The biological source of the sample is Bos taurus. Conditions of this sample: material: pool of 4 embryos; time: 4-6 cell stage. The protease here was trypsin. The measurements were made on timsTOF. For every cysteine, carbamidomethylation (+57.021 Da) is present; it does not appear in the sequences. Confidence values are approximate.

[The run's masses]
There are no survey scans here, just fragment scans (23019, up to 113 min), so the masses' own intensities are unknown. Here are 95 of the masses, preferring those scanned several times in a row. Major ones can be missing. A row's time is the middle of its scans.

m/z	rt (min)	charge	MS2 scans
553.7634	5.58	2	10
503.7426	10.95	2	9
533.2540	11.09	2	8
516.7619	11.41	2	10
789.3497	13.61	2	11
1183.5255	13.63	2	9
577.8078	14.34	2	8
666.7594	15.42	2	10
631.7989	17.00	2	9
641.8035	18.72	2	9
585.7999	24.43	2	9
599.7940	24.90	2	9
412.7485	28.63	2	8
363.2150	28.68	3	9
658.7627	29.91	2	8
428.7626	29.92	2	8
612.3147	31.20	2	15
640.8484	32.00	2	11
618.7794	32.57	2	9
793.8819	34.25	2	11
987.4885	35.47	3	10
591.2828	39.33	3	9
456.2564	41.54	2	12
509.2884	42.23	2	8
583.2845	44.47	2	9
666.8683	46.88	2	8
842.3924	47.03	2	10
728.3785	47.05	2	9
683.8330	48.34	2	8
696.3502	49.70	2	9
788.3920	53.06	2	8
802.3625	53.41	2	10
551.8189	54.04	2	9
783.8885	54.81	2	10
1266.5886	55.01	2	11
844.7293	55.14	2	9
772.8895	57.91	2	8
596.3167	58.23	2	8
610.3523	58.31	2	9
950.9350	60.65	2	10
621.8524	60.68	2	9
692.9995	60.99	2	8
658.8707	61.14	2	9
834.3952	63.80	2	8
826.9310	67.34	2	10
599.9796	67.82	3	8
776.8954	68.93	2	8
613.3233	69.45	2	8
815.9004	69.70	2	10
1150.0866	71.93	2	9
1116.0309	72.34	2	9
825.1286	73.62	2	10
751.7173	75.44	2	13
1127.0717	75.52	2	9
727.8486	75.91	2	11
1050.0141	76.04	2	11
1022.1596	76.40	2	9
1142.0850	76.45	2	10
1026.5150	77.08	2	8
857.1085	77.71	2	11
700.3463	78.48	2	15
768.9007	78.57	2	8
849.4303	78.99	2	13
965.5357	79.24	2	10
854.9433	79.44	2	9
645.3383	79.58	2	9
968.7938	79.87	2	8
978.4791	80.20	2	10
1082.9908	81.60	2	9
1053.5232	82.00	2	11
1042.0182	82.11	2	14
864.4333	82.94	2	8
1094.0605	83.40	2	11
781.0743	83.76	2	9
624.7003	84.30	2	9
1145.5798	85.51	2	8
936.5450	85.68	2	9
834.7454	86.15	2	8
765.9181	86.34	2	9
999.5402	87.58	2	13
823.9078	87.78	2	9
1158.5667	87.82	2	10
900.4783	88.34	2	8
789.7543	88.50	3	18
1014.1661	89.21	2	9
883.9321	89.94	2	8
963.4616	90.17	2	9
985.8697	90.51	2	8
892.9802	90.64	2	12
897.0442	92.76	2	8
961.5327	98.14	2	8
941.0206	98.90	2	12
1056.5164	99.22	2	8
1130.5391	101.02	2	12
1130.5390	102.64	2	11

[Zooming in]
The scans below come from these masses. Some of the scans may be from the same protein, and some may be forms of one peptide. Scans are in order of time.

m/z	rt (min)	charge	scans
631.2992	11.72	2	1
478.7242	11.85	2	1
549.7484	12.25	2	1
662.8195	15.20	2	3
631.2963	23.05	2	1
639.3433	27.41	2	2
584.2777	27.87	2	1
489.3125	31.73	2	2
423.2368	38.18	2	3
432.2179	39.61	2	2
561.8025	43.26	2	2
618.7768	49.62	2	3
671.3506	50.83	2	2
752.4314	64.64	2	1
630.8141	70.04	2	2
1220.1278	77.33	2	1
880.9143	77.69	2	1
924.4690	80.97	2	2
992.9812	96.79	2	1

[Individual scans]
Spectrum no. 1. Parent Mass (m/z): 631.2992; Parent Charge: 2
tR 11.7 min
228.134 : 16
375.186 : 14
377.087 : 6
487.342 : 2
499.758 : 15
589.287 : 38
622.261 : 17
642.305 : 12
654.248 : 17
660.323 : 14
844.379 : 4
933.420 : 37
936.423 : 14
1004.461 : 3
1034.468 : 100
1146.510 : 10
Candidates, best first:
* VQTSGEADVAER (highly likely, 90%)
Source protein: SHC SH2 domain-binding protein 1 (SHCBP1, E1B738)
Ions assigned:
589.287: y(5)
660.323: y(6)
933.420: y(9)
1034.468: y(10)
228.134: b(2)
642.305: y(6)-H2O

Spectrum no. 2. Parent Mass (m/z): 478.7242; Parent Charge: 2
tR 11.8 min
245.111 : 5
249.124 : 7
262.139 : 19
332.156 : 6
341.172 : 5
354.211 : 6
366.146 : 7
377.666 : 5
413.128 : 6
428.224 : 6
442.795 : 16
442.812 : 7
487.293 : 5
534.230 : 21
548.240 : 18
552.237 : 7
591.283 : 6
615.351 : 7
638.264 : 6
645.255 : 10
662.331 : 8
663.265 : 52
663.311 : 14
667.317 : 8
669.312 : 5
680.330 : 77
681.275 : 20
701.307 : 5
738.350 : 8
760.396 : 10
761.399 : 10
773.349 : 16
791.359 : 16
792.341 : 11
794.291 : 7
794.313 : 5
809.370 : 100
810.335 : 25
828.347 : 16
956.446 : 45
Candidates, best first:
* FEDRFDK (highly likely, 90%)
Source protein: Transmembrane 9 superfamily member (TM9SF3, E1BMF1)
Ions assigned:
262.139: y(2)
680.330: y(5)
809.370: y(6)
548.240: b(4)
810.335: b(6)
245.111: y(2)-NH3
663.311: y(5)-NH3
332.156: y(5)-NH3^2+
791.359: y(6)-H2O
792.341: y(6)-NH3
249.124: a(2)

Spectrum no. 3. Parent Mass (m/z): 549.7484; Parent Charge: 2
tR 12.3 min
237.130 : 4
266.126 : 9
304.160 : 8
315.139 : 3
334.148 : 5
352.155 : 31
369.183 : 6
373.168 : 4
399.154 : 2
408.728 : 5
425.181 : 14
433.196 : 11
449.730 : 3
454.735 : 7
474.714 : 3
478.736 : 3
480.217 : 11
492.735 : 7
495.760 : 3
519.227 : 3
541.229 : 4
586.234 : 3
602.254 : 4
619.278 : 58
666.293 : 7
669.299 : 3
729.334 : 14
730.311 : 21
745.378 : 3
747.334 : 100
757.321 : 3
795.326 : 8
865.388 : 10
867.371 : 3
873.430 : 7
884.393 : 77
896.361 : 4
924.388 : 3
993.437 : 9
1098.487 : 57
Candidates, best first:
* DVHQWEER (almost certain, 99%)
Source protein: 11-beta-hydroxysteroid dehydrogenase type 2 (HSD11B2, O77667)
Ions assigned:
304.160: y(2)
433.196: y(3)
619.278: y(4)
747.334: y(5)
884.393: y(6)
352.155: b(3)
480.217: b(4)
666.293: b(5)
795.326: b(6)
924.388: b(7)
602.254: y(4)-NH3
729.334: y(5)-H2O
730.311: y(5)-NH3
867.371: y(6)-NH3
334.148: b(3)-H2O
541.229: precursor-NH3^2+
1098.487: precursor
237.130: int. VH

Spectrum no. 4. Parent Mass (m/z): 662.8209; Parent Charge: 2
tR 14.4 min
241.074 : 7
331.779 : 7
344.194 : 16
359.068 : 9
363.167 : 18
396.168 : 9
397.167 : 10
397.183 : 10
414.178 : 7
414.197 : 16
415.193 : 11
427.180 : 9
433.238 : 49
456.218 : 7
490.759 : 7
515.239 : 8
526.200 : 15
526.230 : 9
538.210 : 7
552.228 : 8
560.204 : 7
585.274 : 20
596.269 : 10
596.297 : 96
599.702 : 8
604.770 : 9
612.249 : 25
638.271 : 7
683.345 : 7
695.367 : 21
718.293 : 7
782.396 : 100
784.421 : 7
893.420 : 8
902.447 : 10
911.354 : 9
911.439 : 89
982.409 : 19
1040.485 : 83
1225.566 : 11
Candidates, best first:
* VGQEESVYAQSK (almost certain, 99%)
Source protein: Interferon gamma receptor 1 (IFNGR1, A0A3Q1LTL2)
Ions assigned:
433.238: y(4)
596.297: y(5)
695.367: y(6)
782.396: y(7)
911.439: y(8)
456.218: y(8)^2+
1040.485: y(9)
1225.566: y(11)
414.197: b(4)
344.194: y(3)-H2O
893.420: y(8)-H2O
604.770: y(11)-NH3^2+
397.167: b(4)-NH3
363.167: int. YAQ

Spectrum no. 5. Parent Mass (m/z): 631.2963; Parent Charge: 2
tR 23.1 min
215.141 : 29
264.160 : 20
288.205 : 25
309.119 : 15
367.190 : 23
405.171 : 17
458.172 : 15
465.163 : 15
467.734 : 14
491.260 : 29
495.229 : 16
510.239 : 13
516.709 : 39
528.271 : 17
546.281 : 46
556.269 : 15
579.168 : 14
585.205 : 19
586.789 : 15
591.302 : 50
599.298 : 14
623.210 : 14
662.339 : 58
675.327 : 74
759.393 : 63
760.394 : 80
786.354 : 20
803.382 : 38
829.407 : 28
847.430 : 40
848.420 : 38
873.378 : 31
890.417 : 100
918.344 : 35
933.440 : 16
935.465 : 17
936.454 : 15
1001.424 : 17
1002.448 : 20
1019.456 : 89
Candidates, best first:
* ELESQEEELR (almost certain, 99%)
Source protein: MICOS complex subunit MIC25 (CHCHD6, Q32L35)
Ions assigned:
288.205: y(2)
546.281: y(4)
675.327: y(5)
803.382: y(6)
890.417: y(7)
1019.456: y(8)
510.239: y(8)^2+
528.271: y(4)-H2O
786.354: y(6)-NH3
873.378: y(7)-NH3
1002.448: y(8)-NH3
215.141: a(2)

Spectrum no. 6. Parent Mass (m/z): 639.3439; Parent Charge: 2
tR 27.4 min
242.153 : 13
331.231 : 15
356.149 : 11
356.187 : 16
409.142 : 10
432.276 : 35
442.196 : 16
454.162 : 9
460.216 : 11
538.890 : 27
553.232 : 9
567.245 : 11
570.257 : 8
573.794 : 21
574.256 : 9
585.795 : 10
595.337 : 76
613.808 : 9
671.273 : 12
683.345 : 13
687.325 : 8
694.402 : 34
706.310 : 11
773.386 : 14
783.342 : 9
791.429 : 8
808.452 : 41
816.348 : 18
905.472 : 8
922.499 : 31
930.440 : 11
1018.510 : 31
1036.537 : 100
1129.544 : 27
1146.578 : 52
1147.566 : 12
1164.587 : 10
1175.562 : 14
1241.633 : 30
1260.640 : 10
Candidates, best first:
* LQNNNVYTIAK (almost certain, 99%)
Source protein: AP-1 complex subunit beta-1 (AP2B1, Q08DS7)
Ions assigned:
331.231: y(3)
432.276: y(4)
595.337: y(5)
694.402: y(6)
808.452: y(7)
922.499: y(8)
1036.537: y(9)
1164.587: y(10)
242.153: b(2)
356.187: b(3)
683.345: b(6)
791.429: y(7)-NH3
905.472: y(8)-NH3
1018.510: y(9)-H2O
1146.578: y(10)-H2O
1147.566: y(10)-NH3
573.794: y(10)-H2O^2+
567.245: b(5)-NH3
930.440: b(8)-NH3

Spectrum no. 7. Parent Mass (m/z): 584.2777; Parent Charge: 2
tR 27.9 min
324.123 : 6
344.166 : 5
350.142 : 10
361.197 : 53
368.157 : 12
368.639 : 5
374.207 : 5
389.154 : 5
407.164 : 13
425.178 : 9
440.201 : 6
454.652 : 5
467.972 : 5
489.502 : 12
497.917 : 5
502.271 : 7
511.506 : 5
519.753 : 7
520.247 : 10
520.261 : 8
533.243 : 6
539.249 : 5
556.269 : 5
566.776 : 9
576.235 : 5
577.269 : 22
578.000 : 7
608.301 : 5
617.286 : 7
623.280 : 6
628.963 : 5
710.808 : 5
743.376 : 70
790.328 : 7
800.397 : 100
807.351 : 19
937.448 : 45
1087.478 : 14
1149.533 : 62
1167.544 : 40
Candidates, best first:
* ETHGPLGDWR (almost certain, 99%)
Source protein: Delta-1-pyrroline-5-carboxylate dehydrogenase, mitochondrial (ALDH4A1, A7YWE4)
Ions assigned:
361.197: y(2)
533.243: y(4)
743.376: y(6)
800.397: y(7)
937.448: y(8)
519.753: y(9)^2+
368.157: b(3)
425.178: b(4)
807.351: b(8)
344.166: y(2)-NH3
350.142: b(3)-H2O
407.164: b(4)-H2O
1167.544: precursor

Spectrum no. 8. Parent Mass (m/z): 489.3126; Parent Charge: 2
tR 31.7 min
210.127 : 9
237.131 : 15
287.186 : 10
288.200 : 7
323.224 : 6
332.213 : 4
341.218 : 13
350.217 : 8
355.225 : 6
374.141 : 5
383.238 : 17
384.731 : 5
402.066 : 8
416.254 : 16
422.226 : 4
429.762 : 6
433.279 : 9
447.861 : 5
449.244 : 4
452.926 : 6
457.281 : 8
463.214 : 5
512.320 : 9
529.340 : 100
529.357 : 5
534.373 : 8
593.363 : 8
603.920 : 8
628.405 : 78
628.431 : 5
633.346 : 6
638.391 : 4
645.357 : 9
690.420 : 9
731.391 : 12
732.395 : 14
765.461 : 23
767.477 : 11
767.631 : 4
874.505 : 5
Candidates, best first:
* LVHVIGALR (almost certain, 99%)
Source protein: TMEM43 protein (TMEM43, A6QQR5)
Ions assigned:
288.200: y(2)
416.254: y(4)
529.340: y(5)
628.405: y(6)
765.461: y(7)
383.238: y(7)^2+
350.217: b(3)
690.420: b(7)
512.320: y(5)-NH3
237.131: int. VH

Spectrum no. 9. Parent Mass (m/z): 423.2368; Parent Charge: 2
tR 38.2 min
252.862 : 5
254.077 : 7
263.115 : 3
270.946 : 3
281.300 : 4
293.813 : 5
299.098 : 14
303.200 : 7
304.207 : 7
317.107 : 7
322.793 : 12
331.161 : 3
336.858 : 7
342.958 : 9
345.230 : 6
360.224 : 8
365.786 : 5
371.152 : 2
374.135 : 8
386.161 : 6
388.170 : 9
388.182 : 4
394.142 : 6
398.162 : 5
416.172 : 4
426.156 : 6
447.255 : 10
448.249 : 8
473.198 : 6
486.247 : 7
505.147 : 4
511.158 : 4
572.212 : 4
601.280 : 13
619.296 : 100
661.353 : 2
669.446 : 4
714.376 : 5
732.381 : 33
Candidates, best first:
* LAATEGVGK (highly likely, 95%)
Source protein: WD repeat-containing protein 7 (WDR7, E1BEC1)
Ions assigned:
303.200: y(3)
360.224: y(4)
661.353: y(7)
732.381: y(8)
486.247: b(5)
714.376: y(8)-H2O

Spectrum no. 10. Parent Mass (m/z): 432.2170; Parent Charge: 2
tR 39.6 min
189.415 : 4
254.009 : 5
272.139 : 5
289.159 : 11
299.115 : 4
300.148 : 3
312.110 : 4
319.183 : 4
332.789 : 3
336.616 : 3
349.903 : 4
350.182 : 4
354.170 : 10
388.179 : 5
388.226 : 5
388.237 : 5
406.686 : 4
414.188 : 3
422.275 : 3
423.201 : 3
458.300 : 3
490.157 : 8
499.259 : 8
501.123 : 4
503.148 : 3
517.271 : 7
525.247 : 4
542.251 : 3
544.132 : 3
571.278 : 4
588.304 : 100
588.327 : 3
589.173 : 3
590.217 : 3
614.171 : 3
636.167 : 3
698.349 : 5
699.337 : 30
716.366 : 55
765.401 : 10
Candidates, best first: no confident match

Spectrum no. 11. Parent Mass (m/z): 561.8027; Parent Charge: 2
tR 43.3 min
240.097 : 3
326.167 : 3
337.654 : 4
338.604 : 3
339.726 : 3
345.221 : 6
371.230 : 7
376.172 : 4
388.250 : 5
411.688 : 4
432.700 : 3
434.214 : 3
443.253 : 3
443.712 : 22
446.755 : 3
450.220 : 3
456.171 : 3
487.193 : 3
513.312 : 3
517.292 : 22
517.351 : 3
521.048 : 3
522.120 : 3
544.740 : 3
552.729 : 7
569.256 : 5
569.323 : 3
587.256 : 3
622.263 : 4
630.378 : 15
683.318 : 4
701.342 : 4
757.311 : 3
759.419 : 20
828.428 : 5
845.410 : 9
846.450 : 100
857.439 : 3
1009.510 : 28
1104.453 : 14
Candidates, best first:
* LYSEIEQLK (almost certain, 99%)
Source protein: SHC SH2 domain-binding protein 1 (SHCBP1, E1B738)
Ions assigned:
388.250: y(3)
517.292: y(4)
630.378: y(5)
759.419: y(6)
846.450: y(7)
1009.510: y(8)
371.230: y(3)-NH3

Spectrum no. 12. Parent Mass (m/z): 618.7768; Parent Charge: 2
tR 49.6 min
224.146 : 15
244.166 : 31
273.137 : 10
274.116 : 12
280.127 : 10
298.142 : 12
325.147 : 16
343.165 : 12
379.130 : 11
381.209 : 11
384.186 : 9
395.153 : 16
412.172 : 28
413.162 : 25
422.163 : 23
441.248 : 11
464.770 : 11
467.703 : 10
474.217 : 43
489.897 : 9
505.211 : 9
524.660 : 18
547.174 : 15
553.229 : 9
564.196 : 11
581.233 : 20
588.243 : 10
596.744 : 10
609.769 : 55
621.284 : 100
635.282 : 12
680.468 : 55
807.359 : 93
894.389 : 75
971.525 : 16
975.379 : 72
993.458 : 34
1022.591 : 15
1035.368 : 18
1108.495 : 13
Candidates, best first:
* QDVSWFN(deam)DPK (highly likely, 95%)
Source protein: a variant or close relative of ATP binding cassette subfamily B member 1 (ABCB1, A0A3Q1MB23)
Ions assigned:
244.166: y(2)
474.217: y(4)
621.284: y(5)
807.359: y(6)
894.389: y(7)
993.458: y(8)
1108.495: y(9)
343.165: b(3)
325.147: b(3)-H2O
412.172: b(4)-H2O
413.162: b(4)-NH3
975.379: b(8)-H2O
609.769: precursor-H2O^2+
274.116: int. SW

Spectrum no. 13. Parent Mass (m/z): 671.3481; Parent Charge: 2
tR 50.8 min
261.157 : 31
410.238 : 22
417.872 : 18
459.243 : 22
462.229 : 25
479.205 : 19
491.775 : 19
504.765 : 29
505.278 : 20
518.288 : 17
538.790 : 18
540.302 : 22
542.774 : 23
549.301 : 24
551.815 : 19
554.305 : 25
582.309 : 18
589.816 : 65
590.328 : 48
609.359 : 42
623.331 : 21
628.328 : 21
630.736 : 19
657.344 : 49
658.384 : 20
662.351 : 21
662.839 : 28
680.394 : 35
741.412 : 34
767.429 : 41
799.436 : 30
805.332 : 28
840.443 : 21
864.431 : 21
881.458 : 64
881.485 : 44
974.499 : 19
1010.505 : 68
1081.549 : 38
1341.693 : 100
Candidates, best first:
* FLAENSASVYIK (almost certain, 99%)
Source protein: Cullin-3 (CUL3, A0AAA9T669)
Ions assigned:
609.359: y(5)
680.394: y(6)
767.429: y(7)
1010.505: y(9)
1081.549: y(10)
261.157: b(2)
864.431: y(8)-NH3
662.351: precursor-H2O^2+
662.839: precursor-NH3^2+
1341.693: precursor

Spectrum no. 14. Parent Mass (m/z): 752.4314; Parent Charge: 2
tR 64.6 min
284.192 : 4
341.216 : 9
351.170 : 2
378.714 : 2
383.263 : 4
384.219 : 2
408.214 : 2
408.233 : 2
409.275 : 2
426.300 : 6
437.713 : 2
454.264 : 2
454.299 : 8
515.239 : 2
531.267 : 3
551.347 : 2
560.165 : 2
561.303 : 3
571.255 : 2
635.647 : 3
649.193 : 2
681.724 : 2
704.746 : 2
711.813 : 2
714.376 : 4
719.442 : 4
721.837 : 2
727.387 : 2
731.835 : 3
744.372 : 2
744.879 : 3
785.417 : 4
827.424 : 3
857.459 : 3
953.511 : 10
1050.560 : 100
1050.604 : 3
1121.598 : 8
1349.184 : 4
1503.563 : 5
Candidates, best first:
* VGLLAPPAAALGPSGGR (highly likely, 90%)
Source protein: MICOS complex subunit MIC25 (CHCHD6, Q32L35)
Ions assigned:
714.376: y(8)
785.417: y(9)
953.511: y(11)
1050.560: y(12)
1121.598: y(13)
561.303: y(13)^2+
383.263: b(4)
454.299: b(5)
551.347: b(6)
719.442: b(8)
284.192: int. GLL

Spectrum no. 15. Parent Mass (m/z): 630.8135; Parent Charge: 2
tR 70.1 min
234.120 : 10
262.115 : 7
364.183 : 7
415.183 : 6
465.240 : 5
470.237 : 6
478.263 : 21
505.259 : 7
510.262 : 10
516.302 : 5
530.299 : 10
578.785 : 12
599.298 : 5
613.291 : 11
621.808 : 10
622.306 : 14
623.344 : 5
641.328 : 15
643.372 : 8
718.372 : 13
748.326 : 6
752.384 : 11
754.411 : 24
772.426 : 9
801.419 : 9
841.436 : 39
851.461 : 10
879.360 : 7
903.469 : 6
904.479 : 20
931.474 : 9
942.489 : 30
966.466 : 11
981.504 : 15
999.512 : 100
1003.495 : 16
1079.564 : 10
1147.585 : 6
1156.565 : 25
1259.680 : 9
Candidates, best first:
* NFGTSLYSMIK (almost certain, 99%)
Source protein: Annexin A5 (ANXA5, P81287)
Ions assigned:
478.263: y(4)
641.328: y(5)
754.411: y(6)
841.436: y(7)
942.489: y(8)
999.512: y(9)
262.115: b(2)
981.504: y(9)-H2O
234.120: a(2)
621.808: precursor-H2O^2+
622.306: precursor-NH3^2+
364.183: int. SLY

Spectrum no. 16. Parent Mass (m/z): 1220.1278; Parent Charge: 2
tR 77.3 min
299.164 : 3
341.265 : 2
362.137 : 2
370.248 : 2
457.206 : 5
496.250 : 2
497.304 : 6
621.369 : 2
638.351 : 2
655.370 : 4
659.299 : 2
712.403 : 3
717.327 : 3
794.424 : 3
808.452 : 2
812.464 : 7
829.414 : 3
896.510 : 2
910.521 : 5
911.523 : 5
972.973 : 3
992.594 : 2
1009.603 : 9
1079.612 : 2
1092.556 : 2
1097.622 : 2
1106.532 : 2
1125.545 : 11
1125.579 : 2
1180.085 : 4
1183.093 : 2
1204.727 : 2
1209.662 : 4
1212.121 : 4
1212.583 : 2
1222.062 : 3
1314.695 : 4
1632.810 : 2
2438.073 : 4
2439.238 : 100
Candidates, best first:
* IAALQSAGVVVSMSPAQLGTTM(ox)YK (highly likely, 90%)
Source protein: Succinate--CoA ligase [ADP/GDP-forming] subunit alpha, mitochondrial (SUCLG1, Q58DR8)
Ions assigned:
457.206: y(3)
659.299: y(5)
829.414: y(7)
1125.545: y(10)
1212.583: y(11)
1092.556: y(21)^2+
497.304: b(5)
655.370: b(7)
712.403: b(8)
910.521: b(10)
1009.603: b(11)
1314.695: b(14)
638.351: b(7)-NH3
794.424: b(9)-NH3
1079.612: b(12)-NH3
1209.662: b(13)-H2O
2439.238: precursor
911.523: b(10) isotope

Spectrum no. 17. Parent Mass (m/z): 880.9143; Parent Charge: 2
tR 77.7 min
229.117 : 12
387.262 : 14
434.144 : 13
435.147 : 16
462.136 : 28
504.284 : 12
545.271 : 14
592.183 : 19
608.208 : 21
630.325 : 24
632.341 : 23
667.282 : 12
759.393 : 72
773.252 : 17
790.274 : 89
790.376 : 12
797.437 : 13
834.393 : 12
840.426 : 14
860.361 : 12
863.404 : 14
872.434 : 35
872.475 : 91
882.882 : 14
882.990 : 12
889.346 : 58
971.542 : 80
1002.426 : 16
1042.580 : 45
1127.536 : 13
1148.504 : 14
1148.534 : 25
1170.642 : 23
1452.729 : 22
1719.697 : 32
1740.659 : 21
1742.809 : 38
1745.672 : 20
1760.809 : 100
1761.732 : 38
Candidates, best first:
* CDWEQAVLQDELVR (highly likely, 90%)
Source protein: MICOS complex subunit MIC25 (CHCHD6, Q32L35)
Ions assigned:
759.393: y(6)
872.475: y(7)
971.542: y(8)
1042.580: y(9)
1170.642: y(10)
462.136: b(3)
790.274: b(6)
889.346: b(7)
1002.426: b(8)
773.252: b(6)-NH3
434.144: a(3)
1760.809: precursor

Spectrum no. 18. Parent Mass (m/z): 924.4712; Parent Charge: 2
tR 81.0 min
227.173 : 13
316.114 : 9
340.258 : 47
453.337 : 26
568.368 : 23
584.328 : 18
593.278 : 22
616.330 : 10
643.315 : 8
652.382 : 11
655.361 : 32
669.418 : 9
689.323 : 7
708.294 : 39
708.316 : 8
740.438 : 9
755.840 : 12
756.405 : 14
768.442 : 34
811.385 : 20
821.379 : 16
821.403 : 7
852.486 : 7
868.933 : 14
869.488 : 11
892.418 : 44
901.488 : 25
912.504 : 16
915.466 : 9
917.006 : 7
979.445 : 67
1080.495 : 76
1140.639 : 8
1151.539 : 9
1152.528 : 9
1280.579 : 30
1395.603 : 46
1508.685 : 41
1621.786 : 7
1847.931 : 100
Candidates, best first:
* ILLLDEATSALDTESEK (almost certain, 99%)
Source protein: ATP binding cassette subfamily B member 1 (ABCB1, A0A3Q1MB23)
Ions assigned:
593.278: y(5)
708.294: y(6)
821.379: y(7)
892.418: y(8)
979.445: y(9)
1080.495: y(10)
1151.539: y(11)
1280.579: y(12)
1395.603: y(13)
1508.685: y(14)
1621.786: y(15)
811.385: y(15)^2+
227.173: b(2)
340.258: b(3)
453.337: b(4)
568.368: b(5)
768.442: b(7)
869.488: b(8)
1140.639: b(11)
915.466: precursor-H2O^2+
1847.931: precursor

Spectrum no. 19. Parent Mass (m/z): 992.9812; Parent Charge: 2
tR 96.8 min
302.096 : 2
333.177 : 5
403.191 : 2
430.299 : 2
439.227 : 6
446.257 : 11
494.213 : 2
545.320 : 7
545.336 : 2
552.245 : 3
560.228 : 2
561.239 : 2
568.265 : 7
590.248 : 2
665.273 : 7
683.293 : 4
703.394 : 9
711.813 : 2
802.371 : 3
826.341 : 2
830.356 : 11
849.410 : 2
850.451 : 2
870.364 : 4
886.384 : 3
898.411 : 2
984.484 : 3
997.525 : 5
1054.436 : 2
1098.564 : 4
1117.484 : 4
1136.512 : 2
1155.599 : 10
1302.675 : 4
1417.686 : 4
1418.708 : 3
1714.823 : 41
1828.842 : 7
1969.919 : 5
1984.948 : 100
Candidates, best first:
* VGNPAEDFGTFFSAVIDAK (almost certain, 99%)
Source protein: Delta-1-pyrroline-5-carboxylate dehydrogenase, mitochondrial (ALDH4A1, A7YWE4)
Ions assigned:
333.177: y(3)
446.257: y(4)
545.336: y(5)
703.394: y(7)
850.451: y(8)
997.525: y(9)
1098.564: y(10)
1155.599: y(11)
1302.675: y(12)
1417.686: y(13)
1714.823: y(16)
1828.842: y(17)
439.227: b(5)
568.265: b(6)
683.293: b(7)
830.356: b(8)
849.410: y(16)-NH3^2+
665.273: b(7)-H2O
870.364: b(9)-NH3
1117.484: b(11)-H2O
802.371: a(8)
984.484: precursor-NH3^2+
1984.948: precursor
560.228: int. PAEDF

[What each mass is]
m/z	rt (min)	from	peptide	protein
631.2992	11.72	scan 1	VQTSGEADVAER	SHCBP1
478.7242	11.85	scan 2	FEDRFDK	TM9SF3
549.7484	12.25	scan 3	DVHQWEER	HSD11B2
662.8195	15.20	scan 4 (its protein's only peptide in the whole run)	VGQEESVYAQSK	IFNGR1 (rests on one peptide)
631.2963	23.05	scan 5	ELESQEEELR	CHCHD6
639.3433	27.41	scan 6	LQNNNVYTIAK	AP2B1
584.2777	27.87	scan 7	ETHGPLGDWR	ALDH4A1
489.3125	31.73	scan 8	LVHVIGALR	TMEM43
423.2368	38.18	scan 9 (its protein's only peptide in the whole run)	LAATEGVGK	WDR7 (rests on one peptide)
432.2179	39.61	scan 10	no label	-
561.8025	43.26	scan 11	LYSEIEQLK	SHCBP1
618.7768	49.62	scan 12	QDVSWFN(deam)DPK	a variant or close relative of ABCB1
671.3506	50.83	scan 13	FLAENSASVYIK	CUL3
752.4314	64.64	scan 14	VGLLAPPAAALGPSGGR	CHCHD6
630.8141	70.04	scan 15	NFGTSLYSMIK	ANXA5
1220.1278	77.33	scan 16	IAALQSAGVVVSMSPAQLGTTM(ox)YK	SUCLG1
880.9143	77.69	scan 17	CDWEQAVLQDELVR	CHCHD6
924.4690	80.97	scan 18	ILLLDEATSALDTESEK	ABCB1
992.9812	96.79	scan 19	VGNPAEDFGTFFSAVIDAK	ALDH4A1

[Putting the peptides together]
- Scans 1 and 11: 2 peptides of SHC SH2 domain-binding protein 1 (SHCBP1, E1B738). These scans cover residues 290-298 and 573-584 of its 674 residues.
- Scans 5, 14 and 17: 3 peptides of MICOS complex subunit MIC25 (CHCHD6, Q32L35). These scans cover residues 47-63, 91-104 and 141-150 of its 236 residues.
- Scans 7 and 19: 2 peptides of Delta-1-pyrroline-5-carboxylate dehydrogenase, mitochondrial (ALDH4A1, A7YWE4). These scans cover residues 377-395 and 549-558 of its 563 residues.
- Scans 12 and 18: 2 peptides of ATP binding cassette subfamily B member 1 (ABCB1, A0A3Q1MB23) or of its close relatives.